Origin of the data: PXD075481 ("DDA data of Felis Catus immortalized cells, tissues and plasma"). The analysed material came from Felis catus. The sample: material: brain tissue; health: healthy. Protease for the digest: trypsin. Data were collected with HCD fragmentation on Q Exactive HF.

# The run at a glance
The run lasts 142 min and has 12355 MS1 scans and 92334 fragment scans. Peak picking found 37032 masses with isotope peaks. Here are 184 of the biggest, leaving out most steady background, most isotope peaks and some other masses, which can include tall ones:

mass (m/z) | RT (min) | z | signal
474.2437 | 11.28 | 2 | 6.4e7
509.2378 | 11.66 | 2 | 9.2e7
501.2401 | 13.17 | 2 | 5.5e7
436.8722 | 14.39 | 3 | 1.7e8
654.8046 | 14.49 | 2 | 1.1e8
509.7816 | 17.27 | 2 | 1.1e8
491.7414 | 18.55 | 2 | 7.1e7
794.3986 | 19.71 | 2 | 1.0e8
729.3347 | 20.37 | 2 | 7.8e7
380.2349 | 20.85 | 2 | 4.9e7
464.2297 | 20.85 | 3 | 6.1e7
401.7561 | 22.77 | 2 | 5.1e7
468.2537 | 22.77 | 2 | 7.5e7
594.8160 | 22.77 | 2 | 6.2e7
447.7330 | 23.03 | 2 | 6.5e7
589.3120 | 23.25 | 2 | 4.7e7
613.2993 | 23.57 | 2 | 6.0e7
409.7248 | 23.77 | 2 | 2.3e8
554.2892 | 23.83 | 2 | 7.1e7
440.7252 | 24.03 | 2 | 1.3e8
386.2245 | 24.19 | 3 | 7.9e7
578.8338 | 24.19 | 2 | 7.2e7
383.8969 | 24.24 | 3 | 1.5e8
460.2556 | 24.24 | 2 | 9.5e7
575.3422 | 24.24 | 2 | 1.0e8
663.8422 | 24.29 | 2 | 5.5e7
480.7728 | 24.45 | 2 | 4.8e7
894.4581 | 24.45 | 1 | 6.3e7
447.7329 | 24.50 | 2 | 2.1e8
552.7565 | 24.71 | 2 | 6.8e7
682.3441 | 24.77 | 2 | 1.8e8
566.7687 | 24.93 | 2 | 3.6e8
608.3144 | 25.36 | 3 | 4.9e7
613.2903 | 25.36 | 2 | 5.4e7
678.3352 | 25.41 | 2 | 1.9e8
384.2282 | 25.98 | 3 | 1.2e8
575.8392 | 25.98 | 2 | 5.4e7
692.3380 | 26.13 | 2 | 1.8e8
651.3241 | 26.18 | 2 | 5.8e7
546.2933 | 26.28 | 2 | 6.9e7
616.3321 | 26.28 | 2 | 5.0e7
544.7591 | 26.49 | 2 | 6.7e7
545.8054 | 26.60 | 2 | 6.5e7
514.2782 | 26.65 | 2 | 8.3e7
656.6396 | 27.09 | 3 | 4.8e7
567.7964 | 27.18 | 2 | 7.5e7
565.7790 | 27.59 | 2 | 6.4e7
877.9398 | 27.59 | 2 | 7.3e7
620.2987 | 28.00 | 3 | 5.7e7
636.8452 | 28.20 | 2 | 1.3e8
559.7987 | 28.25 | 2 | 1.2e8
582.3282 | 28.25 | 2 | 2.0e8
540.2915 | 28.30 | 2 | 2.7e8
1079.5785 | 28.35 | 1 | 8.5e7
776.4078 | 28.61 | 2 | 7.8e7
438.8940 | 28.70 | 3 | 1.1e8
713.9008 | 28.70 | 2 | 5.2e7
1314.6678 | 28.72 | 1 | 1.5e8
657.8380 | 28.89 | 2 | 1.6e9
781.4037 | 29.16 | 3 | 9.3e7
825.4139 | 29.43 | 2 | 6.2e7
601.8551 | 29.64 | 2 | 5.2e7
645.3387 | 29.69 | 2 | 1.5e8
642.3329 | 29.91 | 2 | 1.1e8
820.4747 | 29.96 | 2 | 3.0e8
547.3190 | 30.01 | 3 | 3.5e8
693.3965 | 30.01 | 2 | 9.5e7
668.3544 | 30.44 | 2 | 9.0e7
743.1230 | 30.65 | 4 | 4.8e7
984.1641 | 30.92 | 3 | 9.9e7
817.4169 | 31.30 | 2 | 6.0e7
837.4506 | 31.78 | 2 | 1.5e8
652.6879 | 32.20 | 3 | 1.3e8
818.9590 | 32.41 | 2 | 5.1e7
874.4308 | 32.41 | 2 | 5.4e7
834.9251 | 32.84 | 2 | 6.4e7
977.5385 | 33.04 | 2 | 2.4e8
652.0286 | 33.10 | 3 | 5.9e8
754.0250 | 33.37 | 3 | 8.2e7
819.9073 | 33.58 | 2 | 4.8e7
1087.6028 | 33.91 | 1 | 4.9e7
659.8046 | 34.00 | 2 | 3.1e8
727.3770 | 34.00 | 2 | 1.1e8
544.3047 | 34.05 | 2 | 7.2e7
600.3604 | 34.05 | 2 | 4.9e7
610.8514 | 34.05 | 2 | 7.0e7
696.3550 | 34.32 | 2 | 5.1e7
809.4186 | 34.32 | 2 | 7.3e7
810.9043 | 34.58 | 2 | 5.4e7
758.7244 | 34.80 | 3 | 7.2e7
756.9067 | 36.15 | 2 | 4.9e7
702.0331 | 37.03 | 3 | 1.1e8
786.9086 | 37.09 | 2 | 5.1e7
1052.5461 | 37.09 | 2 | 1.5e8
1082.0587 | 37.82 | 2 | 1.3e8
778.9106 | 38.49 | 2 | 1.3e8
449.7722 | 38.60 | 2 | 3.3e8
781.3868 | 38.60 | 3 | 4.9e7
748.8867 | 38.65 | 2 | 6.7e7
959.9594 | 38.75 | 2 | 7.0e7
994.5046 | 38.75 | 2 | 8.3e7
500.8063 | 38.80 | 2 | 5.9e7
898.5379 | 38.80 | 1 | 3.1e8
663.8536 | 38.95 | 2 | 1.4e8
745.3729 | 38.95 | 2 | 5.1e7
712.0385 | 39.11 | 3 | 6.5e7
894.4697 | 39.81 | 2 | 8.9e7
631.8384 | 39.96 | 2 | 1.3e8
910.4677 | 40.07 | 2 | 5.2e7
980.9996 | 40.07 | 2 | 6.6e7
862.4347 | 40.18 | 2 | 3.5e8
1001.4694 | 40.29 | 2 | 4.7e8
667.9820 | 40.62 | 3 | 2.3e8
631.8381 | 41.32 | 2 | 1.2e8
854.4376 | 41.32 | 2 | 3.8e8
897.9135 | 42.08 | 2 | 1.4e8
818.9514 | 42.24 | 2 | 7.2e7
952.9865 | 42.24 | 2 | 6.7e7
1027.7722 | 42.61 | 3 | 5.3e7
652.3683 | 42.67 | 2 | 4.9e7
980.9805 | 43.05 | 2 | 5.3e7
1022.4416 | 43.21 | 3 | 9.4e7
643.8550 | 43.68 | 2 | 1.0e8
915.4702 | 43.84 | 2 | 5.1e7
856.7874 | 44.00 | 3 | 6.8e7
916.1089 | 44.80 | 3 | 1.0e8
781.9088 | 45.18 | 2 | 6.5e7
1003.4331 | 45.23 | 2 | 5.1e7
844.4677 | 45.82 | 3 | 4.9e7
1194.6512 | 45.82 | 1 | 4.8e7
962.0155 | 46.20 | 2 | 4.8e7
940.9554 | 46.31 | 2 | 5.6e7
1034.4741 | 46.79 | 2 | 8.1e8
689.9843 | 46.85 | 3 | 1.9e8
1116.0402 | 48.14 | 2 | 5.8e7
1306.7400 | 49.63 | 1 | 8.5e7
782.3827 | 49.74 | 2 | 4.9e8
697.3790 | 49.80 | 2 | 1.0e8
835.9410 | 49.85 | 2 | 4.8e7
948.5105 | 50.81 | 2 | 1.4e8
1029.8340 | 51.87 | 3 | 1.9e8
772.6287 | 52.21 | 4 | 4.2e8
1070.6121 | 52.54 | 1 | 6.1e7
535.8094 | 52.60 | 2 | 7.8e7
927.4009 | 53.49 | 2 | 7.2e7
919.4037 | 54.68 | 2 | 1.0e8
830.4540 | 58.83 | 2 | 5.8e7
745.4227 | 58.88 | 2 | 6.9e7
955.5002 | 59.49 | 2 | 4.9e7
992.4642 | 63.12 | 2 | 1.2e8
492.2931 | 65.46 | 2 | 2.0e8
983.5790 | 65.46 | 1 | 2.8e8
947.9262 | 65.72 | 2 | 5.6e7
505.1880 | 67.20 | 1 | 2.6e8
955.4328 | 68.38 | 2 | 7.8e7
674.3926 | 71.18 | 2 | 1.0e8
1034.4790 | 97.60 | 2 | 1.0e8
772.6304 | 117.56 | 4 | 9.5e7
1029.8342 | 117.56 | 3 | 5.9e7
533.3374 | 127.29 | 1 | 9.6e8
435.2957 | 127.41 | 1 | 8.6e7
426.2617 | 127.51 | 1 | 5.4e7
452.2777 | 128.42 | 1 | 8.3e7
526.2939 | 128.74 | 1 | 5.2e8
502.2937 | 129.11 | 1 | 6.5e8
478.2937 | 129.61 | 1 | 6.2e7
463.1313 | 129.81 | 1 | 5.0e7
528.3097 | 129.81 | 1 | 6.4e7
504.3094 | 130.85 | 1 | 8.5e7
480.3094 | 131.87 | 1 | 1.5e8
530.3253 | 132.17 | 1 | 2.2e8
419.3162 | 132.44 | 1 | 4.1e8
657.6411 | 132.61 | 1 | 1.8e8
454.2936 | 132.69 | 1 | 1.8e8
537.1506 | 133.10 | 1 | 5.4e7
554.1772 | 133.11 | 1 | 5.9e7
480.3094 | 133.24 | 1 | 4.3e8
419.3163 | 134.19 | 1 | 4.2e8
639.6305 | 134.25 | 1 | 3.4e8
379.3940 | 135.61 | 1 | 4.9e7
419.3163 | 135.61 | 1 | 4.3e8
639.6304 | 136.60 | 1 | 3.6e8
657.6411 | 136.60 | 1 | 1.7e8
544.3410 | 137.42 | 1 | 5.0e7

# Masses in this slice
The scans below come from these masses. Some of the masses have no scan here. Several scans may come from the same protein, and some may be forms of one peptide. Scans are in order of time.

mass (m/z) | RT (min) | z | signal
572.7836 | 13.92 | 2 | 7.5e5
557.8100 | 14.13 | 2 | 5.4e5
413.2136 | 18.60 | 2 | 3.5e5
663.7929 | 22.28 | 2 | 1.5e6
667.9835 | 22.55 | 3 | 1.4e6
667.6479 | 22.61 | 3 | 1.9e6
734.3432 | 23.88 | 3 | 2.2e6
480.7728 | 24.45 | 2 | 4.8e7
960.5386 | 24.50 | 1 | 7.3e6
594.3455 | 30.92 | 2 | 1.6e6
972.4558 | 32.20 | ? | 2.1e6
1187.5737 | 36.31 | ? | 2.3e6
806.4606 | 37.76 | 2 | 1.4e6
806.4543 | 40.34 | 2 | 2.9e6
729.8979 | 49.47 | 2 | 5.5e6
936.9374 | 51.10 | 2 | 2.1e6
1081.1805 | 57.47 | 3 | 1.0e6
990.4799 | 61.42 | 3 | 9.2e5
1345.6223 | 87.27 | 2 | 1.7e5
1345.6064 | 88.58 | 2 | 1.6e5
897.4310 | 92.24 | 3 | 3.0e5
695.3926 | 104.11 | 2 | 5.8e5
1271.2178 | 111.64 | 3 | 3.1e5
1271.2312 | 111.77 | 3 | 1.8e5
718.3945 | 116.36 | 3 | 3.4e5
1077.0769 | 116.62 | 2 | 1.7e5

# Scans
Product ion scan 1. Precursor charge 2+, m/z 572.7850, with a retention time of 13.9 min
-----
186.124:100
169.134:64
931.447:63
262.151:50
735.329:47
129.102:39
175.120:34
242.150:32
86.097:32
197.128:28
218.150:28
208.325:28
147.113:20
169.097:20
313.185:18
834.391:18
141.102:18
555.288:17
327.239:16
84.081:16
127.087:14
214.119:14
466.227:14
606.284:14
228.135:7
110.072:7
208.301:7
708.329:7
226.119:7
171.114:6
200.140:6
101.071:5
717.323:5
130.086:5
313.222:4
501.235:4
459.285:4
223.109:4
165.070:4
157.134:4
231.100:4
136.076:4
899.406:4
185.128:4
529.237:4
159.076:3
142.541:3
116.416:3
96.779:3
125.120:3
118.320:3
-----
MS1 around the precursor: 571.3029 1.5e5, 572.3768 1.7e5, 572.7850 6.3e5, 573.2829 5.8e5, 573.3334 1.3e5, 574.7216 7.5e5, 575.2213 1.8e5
Match: NVPVETQDSR
Confidence in the match: secure
Protein: Complement C3 (C3, A0ABI8ASK7)
Ions assigned: 101.071 immonium Q, 169.134 internal VP-28, 175.120 y1, 186.124 a2, 197.128 internal VP, 214.119 b2, 231.100 internal ET, 262.151 y2, 466.227 y8^2, 606.284 y5, 717.323 y6-18, 735.329 y6, 834.391 y7, 931.447 y8

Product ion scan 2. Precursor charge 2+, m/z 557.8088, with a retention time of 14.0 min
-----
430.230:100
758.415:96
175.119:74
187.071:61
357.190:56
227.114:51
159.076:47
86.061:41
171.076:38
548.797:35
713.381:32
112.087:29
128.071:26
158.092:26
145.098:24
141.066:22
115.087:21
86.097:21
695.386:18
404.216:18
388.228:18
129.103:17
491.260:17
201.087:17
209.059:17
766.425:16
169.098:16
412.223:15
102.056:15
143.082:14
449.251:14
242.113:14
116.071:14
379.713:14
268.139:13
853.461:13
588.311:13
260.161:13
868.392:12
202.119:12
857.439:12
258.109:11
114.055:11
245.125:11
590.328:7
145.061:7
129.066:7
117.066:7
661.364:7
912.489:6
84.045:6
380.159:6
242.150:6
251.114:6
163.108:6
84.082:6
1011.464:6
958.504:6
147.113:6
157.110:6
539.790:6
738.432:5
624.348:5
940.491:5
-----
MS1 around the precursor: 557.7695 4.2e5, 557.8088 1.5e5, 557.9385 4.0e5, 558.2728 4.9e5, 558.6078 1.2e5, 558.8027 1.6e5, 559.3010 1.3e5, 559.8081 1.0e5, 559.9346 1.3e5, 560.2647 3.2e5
Match: (+42.01)-ASRPAVAASSR
Confidence in the match: secure
Protein: Cytochrome b-c1 complex subunit 7 (UQCRB, A0ABI7YQP3)
Ions assigned: 86.061 a1, 112.087 immonium R-17, 114.055 b1, 157.110 y1-18, 158.092 y1-17, 175.119 y1, 201.087 b2, 242.150 internal AVA, 245.125 y2-17, 357.190 b3, 379.713 y8^2, 449.251 y9-17^2, 491.260 y5, 548.797 prec-18^2, 590.328 y6, 624.348 b6, 661.364 y7, 695.386 b7, 738.432 a8, 758.415 y8, 766.425 b8, 853.461 b9, 912.489 a10, 940.491 b10

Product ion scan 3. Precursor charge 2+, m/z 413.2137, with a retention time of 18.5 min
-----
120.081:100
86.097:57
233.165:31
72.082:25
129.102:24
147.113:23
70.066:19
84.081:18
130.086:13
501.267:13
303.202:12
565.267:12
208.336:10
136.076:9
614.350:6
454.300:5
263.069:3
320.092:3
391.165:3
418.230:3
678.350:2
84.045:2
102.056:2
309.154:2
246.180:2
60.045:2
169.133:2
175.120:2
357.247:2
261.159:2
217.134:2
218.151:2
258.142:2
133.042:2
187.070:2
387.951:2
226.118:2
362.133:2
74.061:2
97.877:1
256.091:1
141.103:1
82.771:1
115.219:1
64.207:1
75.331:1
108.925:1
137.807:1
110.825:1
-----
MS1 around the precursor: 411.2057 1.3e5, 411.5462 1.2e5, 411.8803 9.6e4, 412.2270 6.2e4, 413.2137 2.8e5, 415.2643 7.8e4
Match: FIM(+15.99)DGVK
Confidence in the match: secure
Protein: Complement C3 (C3, A0ABI8ASK7)
Ions assigned: 72.082 immonium V, 84.081 immonium K-17, 86.097 immonium L/I, 120.081 immonium F, 129.102 y1-18, 130.086 y1-17, 147.113 y1, 233.165 a2, 246.180 y2, 261.159 b2, 263.069 internal M(+15.99)D, 303.202 y3, 320.092 internal M(+15.99)DG, 418.230 y4, 501.267 y5-64, 565.267 y5, 614.350 y6-64, 678.350 y6

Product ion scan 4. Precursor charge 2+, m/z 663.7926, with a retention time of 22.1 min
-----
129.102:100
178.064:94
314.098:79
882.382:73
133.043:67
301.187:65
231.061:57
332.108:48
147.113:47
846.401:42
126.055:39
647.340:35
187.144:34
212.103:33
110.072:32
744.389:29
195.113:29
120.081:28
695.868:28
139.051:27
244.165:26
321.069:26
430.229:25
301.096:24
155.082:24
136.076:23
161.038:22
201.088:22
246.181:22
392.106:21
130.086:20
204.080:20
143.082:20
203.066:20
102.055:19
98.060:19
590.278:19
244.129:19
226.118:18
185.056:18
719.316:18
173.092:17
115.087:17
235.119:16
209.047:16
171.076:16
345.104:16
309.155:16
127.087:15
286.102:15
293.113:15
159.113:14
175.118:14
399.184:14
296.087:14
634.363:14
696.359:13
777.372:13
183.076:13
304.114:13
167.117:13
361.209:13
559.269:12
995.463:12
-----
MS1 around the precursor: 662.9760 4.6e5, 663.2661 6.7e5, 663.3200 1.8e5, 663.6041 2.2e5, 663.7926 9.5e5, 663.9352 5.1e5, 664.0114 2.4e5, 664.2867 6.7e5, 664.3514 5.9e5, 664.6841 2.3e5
Match: DDTIYENDDVK
Confidence in the match: secure
Protein: Cytochrome b-c1 complex subunit 7 (UQCRB, A0ABI7YQP3)
Ions assigned: 102.055 immonium E, 129.102 y1-18, 130.086 y1-17, 136.076 immonium Y, 147.113 y1, 203.066 a2, 231.061 b2, 246.181 y2, 304.114 a3, 314.098 b3-18, 332.108 b3, 345.104 internal NDD, 361.209 y3, 590.278 y5, 719.316 y6, 882.382 y7, 995.463 y8

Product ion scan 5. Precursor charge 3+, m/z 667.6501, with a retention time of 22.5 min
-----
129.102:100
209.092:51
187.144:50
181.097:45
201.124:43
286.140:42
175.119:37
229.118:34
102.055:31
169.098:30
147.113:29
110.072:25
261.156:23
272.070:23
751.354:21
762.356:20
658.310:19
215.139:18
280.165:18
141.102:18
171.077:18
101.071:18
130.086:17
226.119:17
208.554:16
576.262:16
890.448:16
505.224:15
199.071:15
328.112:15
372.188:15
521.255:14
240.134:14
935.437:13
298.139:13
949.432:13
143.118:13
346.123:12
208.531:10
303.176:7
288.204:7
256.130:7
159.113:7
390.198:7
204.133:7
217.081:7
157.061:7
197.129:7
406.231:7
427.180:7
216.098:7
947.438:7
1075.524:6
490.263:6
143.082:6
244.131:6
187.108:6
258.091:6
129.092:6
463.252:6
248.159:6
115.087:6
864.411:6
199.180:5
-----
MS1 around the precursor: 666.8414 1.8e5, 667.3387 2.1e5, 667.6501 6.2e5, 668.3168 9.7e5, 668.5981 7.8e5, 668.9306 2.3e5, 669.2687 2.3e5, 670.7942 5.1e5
Match: EPVSSPAEEKEELADENK
Confidence in the match: probable
Protein: Caveolae associated protein 2 (CAVIN2, A0ABI7XUL2)
Ions assigned: 102.055 a1, 129.102 y1-18, 130.086 y1-17, 147.113 y1, 209.092 b2-18, 244.131 y2-17, 256.130 internal SPA, 261.156 y2, 298.139 internal PAE, 372.188 y3-18, 390.198 y3, 427.180 internal PAEE, 505.224 y4, 576.262 y5, 658.310 y11-18^2, 751.354 y13^2, 947.438 y8, 1075.524 y9

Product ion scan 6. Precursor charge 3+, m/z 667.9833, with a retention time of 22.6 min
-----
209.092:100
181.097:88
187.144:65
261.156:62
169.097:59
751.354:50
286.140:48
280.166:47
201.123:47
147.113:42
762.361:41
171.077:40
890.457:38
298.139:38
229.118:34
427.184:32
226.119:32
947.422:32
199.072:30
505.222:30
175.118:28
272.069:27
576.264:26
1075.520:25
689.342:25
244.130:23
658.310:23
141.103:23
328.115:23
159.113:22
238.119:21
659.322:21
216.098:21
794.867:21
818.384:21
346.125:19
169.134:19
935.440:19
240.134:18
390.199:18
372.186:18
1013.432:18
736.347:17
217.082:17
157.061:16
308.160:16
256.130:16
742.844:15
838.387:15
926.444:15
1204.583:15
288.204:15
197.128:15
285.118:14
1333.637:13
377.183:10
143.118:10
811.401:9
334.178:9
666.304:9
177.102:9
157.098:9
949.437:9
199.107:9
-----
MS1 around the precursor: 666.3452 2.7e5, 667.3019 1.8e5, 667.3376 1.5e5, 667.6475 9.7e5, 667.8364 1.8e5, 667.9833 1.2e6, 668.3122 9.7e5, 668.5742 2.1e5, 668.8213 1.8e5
Match: EPVSSPAEEKEELADENK via the M+1 peak
Confidence in the match: secure
Protein: Caveolae associated protein 2 (CAVIN2, A0ABI7XUL2)
Ions assigned: 147.113 y1, 199.107 a2, 209.092 b2-18, 238.119 internal SPA-18, 244.130 y2-17, 256.130 internal SPA, 261.156 y2, 298.139 internal PAE, 308.160 b3-18, 372.186 y3-18, 390.199 y3, 427.184 internal PAEE, 505.222 y4, 576.264 y5, 658.310 y11-18^2, 689.342 y6, 742.844 y13-17^2, 751.354 y13^2, 794.867 y14^2, 818.384 y7, 838.387 y15^2, 947.422 y8, 1075.520 y9, 1204.583 y10, 1333.637 y11

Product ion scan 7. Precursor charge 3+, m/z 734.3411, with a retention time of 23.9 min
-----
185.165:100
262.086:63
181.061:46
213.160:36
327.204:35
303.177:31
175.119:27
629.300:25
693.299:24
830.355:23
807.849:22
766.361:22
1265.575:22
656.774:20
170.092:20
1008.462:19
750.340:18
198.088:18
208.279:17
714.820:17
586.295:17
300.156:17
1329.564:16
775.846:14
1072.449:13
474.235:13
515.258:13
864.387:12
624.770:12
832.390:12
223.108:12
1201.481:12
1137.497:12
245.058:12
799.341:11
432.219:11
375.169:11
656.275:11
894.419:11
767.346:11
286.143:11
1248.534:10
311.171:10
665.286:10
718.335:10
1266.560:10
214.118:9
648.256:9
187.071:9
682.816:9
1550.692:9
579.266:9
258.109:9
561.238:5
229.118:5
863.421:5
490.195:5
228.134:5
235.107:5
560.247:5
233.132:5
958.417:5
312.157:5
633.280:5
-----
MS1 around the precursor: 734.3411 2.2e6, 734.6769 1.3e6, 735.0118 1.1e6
Match: LVNM(+15.99)LDAVQENQHNM(+15.99)EQR
Confidence in the match: secure
Protein: Caveolae associated protein 2 (CAVIN2, A0ABI7XUL2)
Ions assigned: 175.119 y1, 185.165 a2, 187.071 internal DA, 213.160 b2, 214.118 internal VN, 228.134 internal VQ, 229.118 internal LD, 258.109 internal QE, 262.086 internal NM(+15.99), 300.156 internal LDA, 303.177 y2, 327.204 b3, 375.169 internal NM(+15.99)L, 432.219 y3, 474.235 b4, 490.195 internal NM(+15.99)LD, 515.258 y4-64, 561.238 y4-18, 579.266 y4, 629.300 y5-64, 633.280 y10-64^2, 656.275 y10-18^2, 656.774 y10-17^2, 665.286 y10^2, 682.816 y11-64^2, 693.299 y5, 714.820 y11^2, 718.335 y12-64^2, 750.340 y12^2, 766.361 y6-64, 775.846 y13-64^2, 799.341 y13-17^2, 807.849 y13^2, 830.355 y6, 832.390 y14-64^2, 864.387 y14^2, 894.419 y7-64, 958.417 y7, 1008.462 y8-64, 1072.449 y8, 1137.497 y9-64, 1329.564 y10, 1550.692 y13-64

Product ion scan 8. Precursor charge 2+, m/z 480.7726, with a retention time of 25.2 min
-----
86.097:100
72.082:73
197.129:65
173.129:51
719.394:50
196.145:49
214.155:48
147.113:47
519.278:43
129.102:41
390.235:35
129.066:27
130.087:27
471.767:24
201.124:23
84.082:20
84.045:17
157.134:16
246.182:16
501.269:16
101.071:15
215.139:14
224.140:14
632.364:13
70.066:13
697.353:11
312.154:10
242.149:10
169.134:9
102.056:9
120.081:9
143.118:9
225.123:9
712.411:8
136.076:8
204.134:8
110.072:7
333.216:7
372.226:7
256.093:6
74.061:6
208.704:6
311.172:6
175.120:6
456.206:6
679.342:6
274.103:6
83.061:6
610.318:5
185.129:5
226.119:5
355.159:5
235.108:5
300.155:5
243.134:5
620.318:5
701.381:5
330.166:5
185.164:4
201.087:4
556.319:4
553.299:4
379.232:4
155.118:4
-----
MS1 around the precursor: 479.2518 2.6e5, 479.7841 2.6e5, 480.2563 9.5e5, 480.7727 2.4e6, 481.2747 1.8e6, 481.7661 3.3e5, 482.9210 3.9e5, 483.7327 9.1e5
Match: QISLEGSVK
Confidence in the match: secure
Protein: Caveolae associated protein 2 (CAVIN2, A0ABI7XUL2)
Ions assigned: 72.082 immonium V, 84.045 immonium E-18, 84.082 immonium K-17, 86.097 immonium L/I, 101.071 a1, 102.056 immonium E, 129.102 y1-18, 130.087 y1-17, 147.113 y1, 173.129 internal IS-28, 201.124 internal IS, 214.155 a2, 215.139 internal LE-28, 224.140 b2-18, 225.123 b2-17, 242.149 b2, 243.134 internal LE, 246.182 y2, 256.093 internal EGS-18, 274.103 internal EGS, 300.155 internal LEG, 311.172 b3-18, 312.154 b3-17, 330.166 internal SLE, 333.216 y3, 372.226 y4-18, 390.235 y4, 471.767 prec-18^2, 501.269 y5-18, 519.278 y5, 553.299 b5-18, 610.318 b6-18, 632.364 y6, 697.353 b7-18, 701.381 y7-18, 719.394 y7

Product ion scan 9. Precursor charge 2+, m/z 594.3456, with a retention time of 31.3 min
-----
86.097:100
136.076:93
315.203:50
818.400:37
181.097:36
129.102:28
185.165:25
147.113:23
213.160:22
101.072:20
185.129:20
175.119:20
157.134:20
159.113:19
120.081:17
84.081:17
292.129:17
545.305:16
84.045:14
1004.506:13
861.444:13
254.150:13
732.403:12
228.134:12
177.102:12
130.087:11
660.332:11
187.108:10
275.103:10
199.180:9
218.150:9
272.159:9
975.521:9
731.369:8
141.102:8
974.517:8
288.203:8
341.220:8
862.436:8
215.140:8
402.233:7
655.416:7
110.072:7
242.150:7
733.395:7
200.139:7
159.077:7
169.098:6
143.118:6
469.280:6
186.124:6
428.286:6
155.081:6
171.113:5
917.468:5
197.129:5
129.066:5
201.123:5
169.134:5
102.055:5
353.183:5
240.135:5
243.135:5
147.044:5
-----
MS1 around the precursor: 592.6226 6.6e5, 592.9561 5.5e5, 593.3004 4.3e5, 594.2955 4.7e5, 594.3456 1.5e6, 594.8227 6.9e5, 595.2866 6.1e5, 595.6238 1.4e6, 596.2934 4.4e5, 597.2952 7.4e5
Match: YQQILNIPAK
Confidence in the match: secure
Protein: Complement C3 (C3, A0ABI8ASK7)
Ions assigned: 84.045 immonium Q-17, 84.081 immonium K-17, 86.097 immonium L/I, 101.072 immonium Q, 129.102 y1-18, 130.087 y1-17, 136.076 immonium Y, 147.113 y1, 200.139 y2-18, 201.123 y2-17, 218.150 y2, 275.103 b2-17, 292.129 b2, 315.203 y3, 341.220 internal ILN, 428.286 y4, 469.280 internal QILN, 655.416 y6
Likely interfering peptide: LASVSADAEVAR [z=2] - 175.119 y1, 185.129 b2, 272.159 b3, 545.305 y5, 660.332 y6, 731.369 y7, 818.400 y8, 917.468 y9, 1004.506 y10

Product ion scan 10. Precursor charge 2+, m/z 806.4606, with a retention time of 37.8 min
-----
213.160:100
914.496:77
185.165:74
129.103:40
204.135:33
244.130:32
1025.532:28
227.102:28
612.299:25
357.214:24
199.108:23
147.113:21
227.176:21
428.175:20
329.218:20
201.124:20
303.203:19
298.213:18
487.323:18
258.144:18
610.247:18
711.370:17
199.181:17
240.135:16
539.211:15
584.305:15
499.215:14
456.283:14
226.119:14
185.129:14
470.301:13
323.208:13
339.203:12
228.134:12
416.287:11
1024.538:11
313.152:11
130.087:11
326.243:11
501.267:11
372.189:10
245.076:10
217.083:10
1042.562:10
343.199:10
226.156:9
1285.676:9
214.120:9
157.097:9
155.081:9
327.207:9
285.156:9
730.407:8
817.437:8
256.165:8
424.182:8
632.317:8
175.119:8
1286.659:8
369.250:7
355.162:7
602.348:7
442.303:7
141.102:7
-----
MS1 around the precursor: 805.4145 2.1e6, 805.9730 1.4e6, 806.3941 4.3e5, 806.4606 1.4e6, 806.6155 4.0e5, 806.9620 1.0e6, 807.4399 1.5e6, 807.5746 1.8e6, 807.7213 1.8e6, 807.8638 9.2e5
Match: VLLSGVEPSGADALVGK
Confidence in the match: secure
Protein: Complement C3 (C3, A0ABI8ASK7)
Ions assigned: 129.103 y1-18, 130.087 y1-17, 147.113 y1, 185.165 a2, 204.135 y2, 213.160 b2, 226.119 internal SGV-18, 240.135 internal LSG-18, 244.130 internal SGV, 258.144 internal LSG, 303.203 y3, 313.152 internal PSGA, 326.243 b3, 357.214 internal LSGV, 416.287 y4, 428.175 internal PSGAD, 442.303 a5, 470.301 b5, 487.323 y5, 499.215 internal PSGADA, 602.348 y6, 730.407 y8, 817.437 y9, 914.496 y10, 1025.532 y11-18, 1286.659 y14

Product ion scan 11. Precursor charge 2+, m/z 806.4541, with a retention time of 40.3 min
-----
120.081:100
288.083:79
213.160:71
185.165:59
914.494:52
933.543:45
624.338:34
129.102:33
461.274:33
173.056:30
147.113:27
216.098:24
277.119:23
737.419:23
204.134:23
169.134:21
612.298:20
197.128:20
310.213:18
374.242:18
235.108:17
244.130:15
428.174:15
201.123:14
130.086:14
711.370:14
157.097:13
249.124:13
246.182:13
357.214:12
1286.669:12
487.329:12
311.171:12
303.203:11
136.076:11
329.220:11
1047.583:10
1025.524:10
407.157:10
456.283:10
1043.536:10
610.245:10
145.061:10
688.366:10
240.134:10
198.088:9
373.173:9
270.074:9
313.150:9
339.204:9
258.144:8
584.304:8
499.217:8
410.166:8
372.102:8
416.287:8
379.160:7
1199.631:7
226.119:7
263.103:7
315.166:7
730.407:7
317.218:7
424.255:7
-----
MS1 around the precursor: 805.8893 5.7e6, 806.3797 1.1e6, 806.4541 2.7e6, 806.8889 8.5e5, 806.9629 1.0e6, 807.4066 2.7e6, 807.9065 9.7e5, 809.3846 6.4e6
Same precursor as scan 10, but 2 min later. The peaks in common include scan 10's y1, y2, y3, y4, y5, y8, y10 and y14.
Match: VLLSGVEPSGADALVGK
Confidence in the match: secure
Protein: Complement C3 (C3, A0ABI8ASK7)
Ions assigned: 129.102 y1-18, 130.086 y1-17, 147.113 y1, 185.165 a2, 198.088 internal SGA-18, 204.134 y2, 213.160 b2, 216.098 internal SGA, 226.119 internal SGV-18, 240.134 internal LSG-18, 244.130 internal SGV, 258.144 internal LSG, 303.203 y3, 313.150 internal PSGA, 357.214 internal LSGV, 373.173 internal SGVE, 416.287 y4, 487.329 y5, 499.217 internal PSGADA, 730.407 y8, 914.494 y10, 1025.524 y11-18, 1043.536 y11, 1199.631 y13, 1286.669 y14

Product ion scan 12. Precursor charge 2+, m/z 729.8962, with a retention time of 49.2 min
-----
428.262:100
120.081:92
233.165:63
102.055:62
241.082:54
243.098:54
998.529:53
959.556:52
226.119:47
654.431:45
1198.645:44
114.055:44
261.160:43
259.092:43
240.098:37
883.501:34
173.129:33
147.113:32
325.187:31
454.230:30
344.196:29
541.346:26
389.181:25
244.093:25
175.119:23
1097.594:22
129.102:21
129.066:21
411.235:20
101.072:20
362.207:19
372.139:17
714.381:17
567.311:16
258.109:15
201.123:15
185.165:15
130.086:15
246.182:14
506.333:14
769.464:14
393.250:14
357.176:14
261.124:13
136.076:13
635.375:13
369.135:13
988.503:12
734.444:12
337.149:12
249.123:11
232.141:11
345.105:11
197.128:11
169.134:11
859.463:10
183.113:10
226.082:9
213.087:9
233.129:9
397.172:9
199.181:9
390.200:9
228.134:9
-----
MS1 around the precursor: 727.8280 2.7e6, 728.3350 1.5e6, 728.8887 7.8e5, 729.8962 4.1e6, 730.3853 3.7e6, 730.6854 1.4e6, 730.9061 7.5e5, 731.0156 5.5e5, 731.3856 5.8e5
Match: IFTVDNDLLPVGR
Confidence in the match: secure
Protein: Complement C3 (C3, A0ABI8ASK7)
Ions assigned: 120.081 immonium F, 175.119 y1, 232.141 y2, 233.165 a2, 261.160 b2, 344.196 b3-18, 345.105 internal DND, 362.207 b3, 411.235 y4-17, 428.262 y4, 541.346 y5, 654.431 y6, 769.464 y7, 883.501 y8, 998.529 y9, 1097.594 y10, 1198.645 y11

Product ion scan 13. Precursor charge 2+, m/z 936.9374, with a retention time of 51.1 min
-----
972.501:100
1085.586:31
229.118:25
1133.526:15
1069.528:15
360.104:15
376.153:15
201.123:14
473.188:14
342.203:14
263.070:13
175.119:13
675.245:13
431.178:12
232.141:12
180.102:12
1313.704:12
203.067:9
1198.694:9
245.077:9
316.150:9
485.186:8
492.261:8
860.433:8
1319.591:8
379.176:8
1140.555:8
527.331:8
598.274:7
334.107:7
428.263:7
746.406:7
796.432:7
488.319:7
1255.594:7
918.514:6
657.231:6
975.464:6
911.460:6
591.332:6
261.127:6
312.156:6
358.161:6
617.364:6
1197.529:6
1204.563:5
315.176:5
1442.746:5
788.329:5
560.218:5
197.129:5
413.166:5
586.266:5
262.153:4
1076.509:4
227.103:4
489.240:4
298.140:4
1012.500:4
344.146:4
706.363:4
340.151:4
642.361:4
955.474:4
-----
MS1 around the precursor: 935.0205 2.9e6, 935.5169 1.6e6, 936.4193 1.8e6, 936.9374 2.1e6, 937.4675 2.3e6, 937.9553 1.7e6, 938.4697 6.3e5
Match: SDLDEDIIPEEEIISR
Confidence in the match: probable
Protein: Complement C3 (C3, A0ABI8ASK7)
Ions assigned: 175.119 y1, 201.123 internal IS, 203.067 b2, 227.103 internal PE, 229.118 internal DL, 245.077 internal DE, 262.153 y2, 298.140 b3-18, 316.150 b3, 340.151 internal LDE-18, 342.203 internal DII, 344.146 internal DLD, 358.161 internal LDE, 360.104 internal DED, 413.166 b4-18, 431.178 b4, 473.188 internal DLDE, 485.186 internal PEEE, 488.319 y4, 560.218 b5, 591.332 y10-17^2, 598.274 internal PEEEI, 617.364 y5, 657.231 b6-18, 675.245 b6, 746.406 y6, 788.329 b7, 955.474 y8-17, 972.501 y8, 1085.586 y9, 1313.704 y11, 1442.746 y12

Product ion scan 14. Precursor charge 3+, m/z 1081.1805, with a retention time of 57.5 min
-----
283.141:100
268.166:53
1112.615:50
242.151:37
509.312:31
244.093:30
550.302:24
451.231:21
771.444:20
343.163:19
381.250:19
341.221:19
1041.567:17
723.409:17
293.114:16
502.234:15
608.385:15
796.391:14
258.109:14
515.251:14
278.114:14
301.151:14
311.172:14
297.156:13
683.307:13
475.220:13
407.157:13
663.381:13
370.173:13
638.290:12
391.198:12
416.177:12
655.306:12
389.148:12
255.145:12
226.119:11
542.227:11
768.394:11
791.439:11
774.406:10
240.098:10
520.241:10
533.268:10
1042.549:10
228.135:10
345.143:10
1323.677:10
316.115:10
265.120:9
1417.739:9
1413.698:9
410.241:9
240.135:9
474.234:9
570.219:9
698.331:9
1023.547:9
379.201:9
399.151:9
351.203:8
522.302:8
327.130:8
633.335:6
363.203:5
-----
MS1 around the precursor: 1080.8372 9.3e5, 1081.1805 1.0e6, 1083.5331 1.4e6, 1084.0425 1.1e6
Match: YEGGYLLTSEDAEQSDASPGQPAVLQVDQTA via the M+2 peak
Confidence in the match: probable
Protein: Caveolae associated protein 2 (CAVIN2, A0ABI7XUL2)
Ions assigned: 265.120 a2, 293.114 b2, 301.151 y3-18, 389.148 b4-18, 407.157 b4, 416.177 y4-18, 515.251 y5-18, 542.227 a5, 570.219 b5, 683.307 b6, 768.394 a7, 774.406 y7, 796.391 b7, 1023.547 y10-18, 1041.567 y10, 1323.677 y13

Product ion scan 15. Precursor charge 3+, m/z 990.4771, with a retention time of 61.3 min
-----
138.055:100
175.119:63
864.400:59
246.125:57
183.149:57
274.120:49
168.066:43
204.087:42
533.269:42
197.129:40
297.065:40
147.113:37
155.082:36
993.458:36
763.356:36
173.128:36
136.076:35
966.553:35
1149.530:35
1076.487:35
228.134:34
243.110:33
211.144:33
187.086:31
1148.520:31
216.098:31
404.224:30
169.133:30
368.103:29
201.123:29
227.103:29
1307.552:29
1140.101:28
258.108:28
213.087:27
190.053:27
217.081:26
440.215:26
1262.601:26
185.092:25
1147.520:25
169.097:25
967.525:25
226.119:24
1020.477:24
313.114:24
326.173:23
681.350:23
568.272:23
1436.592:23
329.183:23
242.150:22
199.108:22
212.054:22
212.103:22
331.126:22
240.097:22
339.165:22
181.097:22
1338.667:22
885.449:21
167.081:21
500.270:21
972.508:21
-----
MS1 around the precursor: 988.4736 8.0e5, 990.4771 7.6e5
Match: ETLNQLQSLQNSLEC(+57.02)AM(+15.99)ETTEEQTR
Confidence in the match: probable
Protein: N-terminal EF-hand calcium binding protein 1 (NECAB1, A0ABI7YPK2)
Ions assigned: 175.119 y1, 213.087 b2-18, 326.173 b3-18, 329.183 internal TLN, 404.224 y3, 440.215 b4-18, 533.269 y4, 568.272 b5-18, 681.350 b6-18, 763.356 y6, 864.400 y7, 993.458 y8, 1076.487 y9-64, 1147.520 y10-64, 1148.520 y10-64 13C, 1149.530 y10-64 13C2, 1307.552 y11-64, 1338.667 b12-18, 1436.592 y12-64

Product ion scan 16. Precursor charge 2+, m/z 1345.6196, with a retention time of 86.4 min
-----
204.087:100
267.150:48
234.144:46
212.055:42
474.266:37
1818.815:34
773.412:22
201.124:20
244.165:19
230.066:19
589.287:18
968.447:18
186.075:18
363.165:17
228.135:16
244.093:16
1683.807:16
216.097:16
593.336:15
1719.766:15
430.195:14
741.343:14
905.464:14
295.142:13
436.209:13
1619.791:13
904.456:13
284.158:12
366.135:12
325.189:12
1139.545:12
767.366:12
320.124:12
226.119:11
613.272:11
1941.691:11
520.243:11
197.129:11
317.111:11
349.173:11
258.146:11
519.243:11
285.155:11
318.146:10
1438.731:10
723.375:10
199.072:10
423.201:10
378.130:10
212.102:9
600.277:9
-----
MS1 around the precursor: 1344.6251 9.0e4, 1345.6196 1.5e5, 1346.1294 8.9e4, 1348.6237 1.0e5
Match: DSNIDLTIVEDEEEESVALDQAQK
Confidence in the match: probable
Protein: Caveolae associated protein 2 (CAVIN2, A0ABI7XUL2)
Ions assigned: 258.146 y2-17, 317.111 b3, 430.195 b4, 474.266 y4, 589.287 y5, 741.343 b7-18, 773.412 y7, 1719.766 y15, 1818.815 y16

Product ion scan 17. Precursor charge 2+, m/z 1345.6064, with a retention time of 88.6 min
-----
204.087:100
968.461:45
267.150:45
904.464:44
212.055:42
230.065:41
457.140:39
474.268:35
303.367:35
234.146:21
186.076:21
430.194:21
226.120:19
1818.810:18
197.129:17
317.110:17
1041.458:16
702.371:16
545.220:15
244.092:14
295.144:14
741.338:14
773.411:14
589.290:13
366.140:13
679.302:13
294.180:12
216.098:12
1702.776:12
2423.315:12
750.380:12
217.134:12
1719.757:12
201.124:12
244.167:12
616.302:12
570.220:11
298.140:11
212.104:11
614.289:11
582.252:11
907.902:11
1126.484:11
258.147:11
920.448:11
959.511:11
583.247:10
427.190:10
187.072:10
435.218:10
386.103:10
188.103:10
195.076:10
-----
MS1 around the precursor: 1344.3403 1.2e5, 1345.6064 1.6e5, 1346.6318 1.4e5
Same precursor as scan 16, but 2 min later. Shared peaks include that scan's b3, b4, y4, y5, y7 and y15.
Match: DSNIDLTIVEDEEEESVALDQAQK
Confidence in the match: probable
Protein: Caveolae associated protein 2 (CAVIN2, A0ABI7XUL2)
Ions assigned: 258.147 y2-17, 317.110 b3, 430.194 b4, 474.268 y4, 545.220 b5, 589.290 y5, 702.371 y6, 741.338 b7-18, 773.411 y7, 959.511 y9, 1719.757 y15, 1818.810 b16

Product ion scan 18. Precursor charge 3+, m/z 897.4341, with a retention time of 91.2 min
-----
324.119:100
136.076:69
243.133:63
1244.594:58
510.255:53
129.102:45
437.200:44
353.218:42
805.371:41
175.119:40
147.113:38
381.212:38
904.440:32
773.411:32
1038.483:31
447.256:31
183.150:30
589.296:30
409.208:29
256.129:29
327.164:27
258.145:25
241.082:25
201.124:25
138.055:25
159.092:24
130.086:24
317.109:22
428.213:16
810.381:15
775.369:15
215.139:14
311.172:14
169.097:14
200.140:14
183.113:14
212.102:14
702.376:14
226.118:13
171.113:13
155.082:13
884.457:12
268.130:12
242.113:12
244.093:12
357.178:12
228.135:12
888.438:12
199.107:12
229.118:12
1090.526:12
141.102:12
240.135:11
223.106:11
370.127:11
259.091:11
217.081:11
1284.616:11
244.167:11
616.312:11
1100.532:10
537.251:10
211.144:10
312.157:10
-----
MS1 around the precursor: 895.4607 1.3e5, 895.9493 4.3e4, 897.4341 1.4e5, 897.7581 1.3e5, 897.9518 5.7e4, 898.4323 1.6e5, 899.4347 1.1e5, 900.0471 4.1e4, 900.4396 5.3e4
The same neutral mass as scan 16, at another charge, but 5 min later. The peaks in common include scan 16's b3, y5 and y7.
Match: DSNIDLTIVEDEEEESVALDQAQK
Confidence in the match: probable
Protein: Caveolae associated protein 2 (CAVIN2, A0ABI7XUL2)
Ions assigned: 129.102 y1-18, 130.086 y1-17, 147.113 y1, 258.145 y2-17, 317.109 b3, 589.296 y5, 702.376 y6, 773.411 y7, 1100.532 b10, 1244.594 y22^2

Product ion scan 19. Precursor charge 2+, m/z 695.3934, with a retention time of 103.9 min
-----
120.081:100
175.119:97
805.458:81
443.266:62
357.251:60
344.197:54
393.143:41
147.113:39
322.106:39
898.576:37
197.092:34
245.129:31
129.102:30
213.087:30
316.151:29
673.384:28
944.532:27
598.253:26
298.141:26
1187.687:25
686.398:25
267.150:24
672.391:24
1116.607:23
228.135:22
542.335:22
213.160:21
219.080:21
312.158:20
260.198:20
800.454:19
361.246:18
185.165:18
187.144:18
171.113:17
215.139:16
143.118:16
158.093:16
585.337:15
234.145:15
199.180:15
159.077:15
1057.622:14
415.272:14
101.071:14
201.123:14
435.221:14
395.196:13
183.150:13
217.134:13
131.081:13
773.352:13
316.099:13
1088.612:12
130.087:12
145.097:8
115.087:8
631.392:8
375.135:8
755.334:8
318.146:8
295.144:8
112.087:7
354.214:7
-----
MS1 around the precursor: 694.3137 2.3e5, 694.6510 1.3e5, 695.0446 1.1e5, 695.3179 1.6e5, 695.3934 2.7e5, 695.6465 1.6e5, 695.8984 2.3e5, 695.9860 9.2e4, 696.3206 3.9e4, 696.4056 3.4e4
Match: SSM(+15.99)AVPFVVVPLK
Confidence in the match: secure
Protein: Complement C3 (C3, A0ABI8ASK7)
Ions assigned: 120.081 immonium F, 129.102 y1-18, 130.087 y1-17, 147.113 y1, 260.198 y2, 318.146 internal M(+15.99)AV, 322.106 b3, 344.197 internal VPF, 357.251 y3, 375.135 b4-18, 393.143 b4, 443.266 internal VPFV, 542.335 internal PFVVV, 898.576 y8

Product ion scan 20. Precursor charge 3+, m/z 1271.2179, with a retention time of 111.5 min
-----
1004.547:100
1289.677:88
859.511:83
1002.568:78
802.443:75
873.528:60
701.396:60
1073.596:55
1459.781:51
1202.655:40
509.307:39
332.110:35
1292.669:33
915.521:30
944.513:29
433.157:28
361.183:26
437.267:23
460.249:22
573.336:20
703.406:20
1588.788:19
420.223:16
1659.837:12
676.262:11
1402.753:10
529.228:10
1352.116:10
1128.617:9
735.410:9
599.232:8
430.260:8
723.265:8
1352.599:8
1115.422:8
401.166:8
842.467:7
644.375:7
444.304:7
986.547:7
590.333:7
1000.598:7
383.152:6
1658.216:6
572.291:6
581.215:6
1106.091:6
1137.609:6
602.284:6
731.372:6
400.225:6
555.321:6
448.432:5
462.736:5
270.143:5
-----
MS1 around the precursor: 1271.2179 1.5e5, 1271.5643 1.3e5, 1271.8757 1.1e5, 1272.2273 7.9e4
Match: SEDTPSSEQM(+15.99)PDDHEESSFAEGLSEASLTGALVEGR via the M+1 peak
Confidence in the match: favoured
Runners-up: SEDTPSSEQ(+0.98)M(+15.99)PDDHEESSFAEGLSEASLTGALVEGR (outside chance); SEDTP(+15.99)SSEQMPDDHEESSFAEGLSEASLTGALVEGR via the M+1 peak (outside chance)
Protein: Caveolae associated protein 2 (CAVIN2, A0ABI7XUL2)
Ions assigned (top candidate): 332.110 b3, 361.183 y3, 401.166 internal DTPS, 433.157 b4, 460.249 y4, 529.228 internal PSSEQ, 555.321 y5-18, 573.336 y5, 599.232 b6-18, 644.375 y6, 676.262 internal PSSEQM(+15.99), 701.396 y7, 802.443 y8, 915.521 y9, 1002.568 y10, 1073.596 y11, 1202.655 y12, 1289.677 y13, 1352.116 y26^2, 1402.753 y14, 1459.781 y15, 1659.837 y17

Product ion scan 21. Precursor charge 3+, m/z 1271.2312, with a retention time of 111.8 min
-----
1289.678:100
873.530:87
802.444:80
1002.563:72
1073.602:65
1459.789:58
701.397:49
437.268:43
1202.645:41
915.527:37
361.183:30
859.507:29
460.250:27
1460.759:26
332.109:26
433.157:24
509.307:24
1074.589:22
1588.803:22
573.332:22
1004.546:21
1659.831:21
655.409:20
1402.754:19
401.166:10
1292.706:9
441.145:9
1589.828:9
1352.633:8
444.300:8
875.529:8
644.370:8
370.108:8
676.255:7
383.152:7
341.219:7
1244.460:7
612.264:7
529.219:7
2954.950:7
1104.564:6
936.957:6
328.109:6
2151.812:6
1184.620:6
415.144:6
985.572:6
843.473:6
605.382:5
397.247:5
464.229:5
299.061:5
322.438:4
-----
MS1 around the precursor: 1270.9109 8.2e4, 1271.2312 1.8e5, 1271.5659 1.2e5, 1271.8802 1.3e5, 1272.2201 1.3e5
Match: SEDTPSSEQM(+15.99)PDDHEESSFAEGLSEASLTGALVEGR via the M+1 peak
Confidence in the match: favoured
Runners-up: SEDTP(+15.99)SSEQMPDDHEESSFAEGLSEASLTGALVEGR via the M+1 peak (outside chance); SEDTPSSEQMP(+15.99)DDHEESSFAEGLSEASLTGALVEGR via the M+1 peak (outside chance)
Protein: Caveolae associated protein 2 (CAVIN2, A0ABI7XUL2)
Ions assigned (top candidate): 332.109 b3, 341.219 internal GALV, 361.183 y3, 401.166 internal DTPS, 415.144 b4-18, 433.157 b4, 460.250 y4, 573.332 y5, 644.370 y6, 701.397 y7, 802.444 y8, 915.527 y9, 1002.563 y10, 1073.602 y11, 1184.620 y12-18, 1202.645 y12, 1289.678 y13, 1402.754 y14, 1459.789 y15, 1588.803 y16, 1659.831 y17, 2151.812 b19

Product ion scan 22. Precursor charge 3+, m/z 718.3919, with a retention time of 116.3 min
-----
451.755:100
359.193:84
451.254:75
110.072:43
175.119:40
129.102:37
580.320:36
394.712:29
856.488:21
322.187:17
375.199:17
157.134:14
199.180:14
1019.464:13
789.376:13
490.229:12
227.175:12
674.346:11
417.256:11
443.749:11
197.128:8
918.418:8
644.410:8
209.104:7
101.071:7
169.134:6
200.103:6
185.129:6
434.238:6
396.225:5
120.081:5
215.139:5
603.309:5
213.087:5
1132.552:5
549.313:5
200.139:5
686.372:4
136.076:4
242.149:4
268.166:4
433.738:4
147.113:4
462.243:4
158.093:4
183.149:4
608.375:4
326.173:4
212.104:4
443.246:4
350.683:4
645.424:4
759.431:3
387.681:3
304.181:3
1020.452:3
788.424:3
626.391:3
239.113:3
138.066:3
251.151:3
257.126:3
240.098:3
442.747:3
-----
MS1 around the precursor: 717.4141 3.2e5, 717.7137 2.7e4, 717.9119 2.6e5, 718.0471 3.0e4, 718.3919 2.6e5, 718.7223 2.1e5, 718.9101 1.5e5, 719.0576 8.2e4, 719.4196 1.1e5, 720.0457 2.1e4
Match: ILLQGTPVAQLTEDAIDAER
Confidence in the match: secure
Protein: Complement C3 (C3, A0ABI8ASK7)
Ions assigned: 101.071 immonium Q, 158.093 y1-17, 175.119 y1, 199.180 a2, 227.175 b2, 375.199 y3, 490.229 y4, 603.309 y5, 608.375 b6-18, 626.391 b6, 674.346 y6, 789.376 y7, 918.418 y8, 1019.464 y9, 1132.552 y10

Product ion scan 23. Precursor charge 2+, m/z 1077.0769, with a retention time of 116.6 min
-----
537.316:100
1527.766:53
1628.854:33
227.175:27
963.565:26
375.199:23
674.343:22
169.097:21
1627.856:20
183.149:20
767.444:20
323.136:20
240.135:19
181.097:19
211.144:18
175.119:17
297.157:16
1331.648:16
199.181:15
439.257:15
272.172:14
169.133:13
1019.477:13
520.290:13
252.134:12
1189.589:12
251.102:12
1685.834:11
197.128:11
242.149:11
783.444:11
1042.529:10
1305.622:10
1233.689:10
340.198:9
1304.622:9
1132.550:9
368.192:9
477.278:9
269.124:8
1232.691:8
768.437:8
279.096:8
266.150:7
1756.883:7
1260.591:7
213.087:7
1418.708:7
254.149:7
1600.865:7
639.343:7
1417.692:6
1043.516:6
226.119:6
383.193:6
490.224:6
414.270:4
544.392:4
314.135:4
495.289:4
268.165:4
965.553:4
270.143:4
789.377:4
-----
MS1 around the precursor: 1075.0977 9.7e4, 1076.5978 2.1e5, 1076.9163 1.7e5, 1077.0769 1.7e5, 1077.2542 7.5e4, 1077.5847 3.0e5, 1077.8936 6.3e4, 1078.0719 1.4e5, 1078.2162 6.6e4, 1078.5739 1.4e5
Same neutral mass as scan 22, in a different charge state and at about the same time. The peaks in common include scan 22's b2, y1, y3, y4, y6, y7, y9 and y10.
Match: ILLQGTPVAQLTEDAIDAER
Confidence in the match: secure
Protein: Complement C3 (C3, A0ABI8ASK7)
Ions assigned: 175.119 y1, 199.181 a2, 227.175 b2, 268.165 internal PVA, 375.199 y3, 490.224 y4, 674.343 y6, 789.377 y7, 1019.477 y9, 1132.550 y10, 1331.648 y12, 1527.766 y14, 1685.834 y16
Likely interfering peptide: KPAAGLSAAPVPTAPAAGAPLLDFGSDFVPPAPR [z=3] - 272.172 y2, 537.316 y5, 767.444 b9, 963.565 b11, 1042.529 y10, 1304.622 y12, 1627.856 y15

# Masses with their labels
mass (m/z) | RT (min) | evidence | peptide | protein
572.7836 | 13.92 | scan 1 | NVPVETQDSR | Complement C3 (A0ABI8ASK7)
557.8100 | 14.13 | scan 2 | (+42.01)-ASRPAVAASSR | UQCRB
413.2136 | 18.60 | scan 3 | FIM(+15.99)DGVK | Complement C3 (A0ABI8ASK7)
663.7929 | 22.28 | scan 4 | DDTIYENDDVK | UQCRB
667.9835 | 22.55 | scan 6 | EPVSSPAEEKEELADENK via the M+1 peak | CAVIN2
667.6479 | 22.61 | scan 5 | EPVSSPAEEKEELADENK | CAVIN2
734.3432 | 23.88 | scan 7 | LVNM(+15.99)LDAVQENQHNM(+15.99)EQR | CAVIN2
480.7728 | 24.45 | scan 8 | QISLEGSVK | CAVIN2
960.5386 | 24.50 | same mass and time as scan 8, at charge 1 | QISLEGSVK | CAVIN2
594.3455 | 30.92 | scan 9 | YQQILNIPAK | Complement C3 (A0ABI8ASK7)
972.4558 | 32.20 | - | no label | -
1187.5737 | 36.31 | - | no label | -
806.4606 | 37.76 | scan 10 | VLLSGVEPSGADALVGK | Complement C3 (A0ABI8ASK7)
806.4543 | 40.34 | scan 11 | VLLSGVEPSGADALVGK | Complement C3 (A0ABI8ASK7)
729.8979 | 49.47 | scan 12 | IFTVDNDLLPVGR | Complement C3 (A0ABI8ASK7)
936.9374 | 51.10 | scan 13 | SDLDEDIIPEEEIISR | Complement C3 (A0ABI8ASK7)
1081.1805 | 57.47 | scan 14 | YEGGYLLTSEDAEQSDASPGQPAVLQVDQTA via the M+2 peak | CAVIN2
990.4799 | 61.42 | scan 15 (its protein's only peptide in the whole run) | ETLNQLQSLQNSLEC(+57.02)AM(+15.99)ETTEEQTR | NECAB1 (rests on one peptide)
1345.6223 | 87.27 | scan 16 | DSNIDLTIVEDEEEESVALDQAQK | CAVIN2
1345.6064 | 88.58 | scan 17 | DSNIDLTIVEDEEEESVALDQAQK | CAVIN2
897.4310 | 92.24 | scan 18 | DSNIDLTIVEDEEEESVALDQAQK | CAVIN2
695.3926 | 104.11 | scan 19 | SSM(+15.99)AVPFVVVPLK | Complement C3 (A0ABI8ASK7)
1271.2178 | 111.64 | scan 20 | SEDTPSSEQM(+15.99)PDDHEESSFAEGLSEASLTGALVEGR via the M+1 peak (modification uncertain) | CAVIN2
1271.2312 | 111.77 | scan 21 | SEDTPSSEQM(+15.99)PDDHEESSFAEGLSEASLTGALVEGR via the M+1 peak (site uncertain) | CAVIN2
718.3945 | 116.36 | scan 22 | ILLQGTPVAQLTEDAIDAER | Complement C3 (A0ABI8ASK7)
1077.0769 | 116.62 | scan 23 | ILLQGTPVAQLTEDAIDAER | Complement C3 (A0ABI8ASK7)

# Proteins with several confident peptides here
- Scans 1, 3, 9, 10, 11, 12, 13, 19, 22 and 23: 8 peptides of Complement C3 (C3, A0ABI8ASK7). These scans cover residues 149-161, 306-322, 386-395, 750-765, 883-905, 921-927 and 981-1000 of its 1741 residues.
- Scans 2 and 4: 2 peptides of Cytochrome b-c1 complex subunit 7 (UQCRB, A0ABI7YQP3). These scans cover residues 2-12 and 35-45 of its 137 residues.
- Scans 5, 6, 7, 8, 14, 16, 17, 18, 20 and 21: 6 peptides of Caveolae associated protein 2 (CAVIN2, A0ABI7XUL2). These scans cover residues 65-91, 174-191, 315-350, 369-392 and 395-425 of its 425 residues.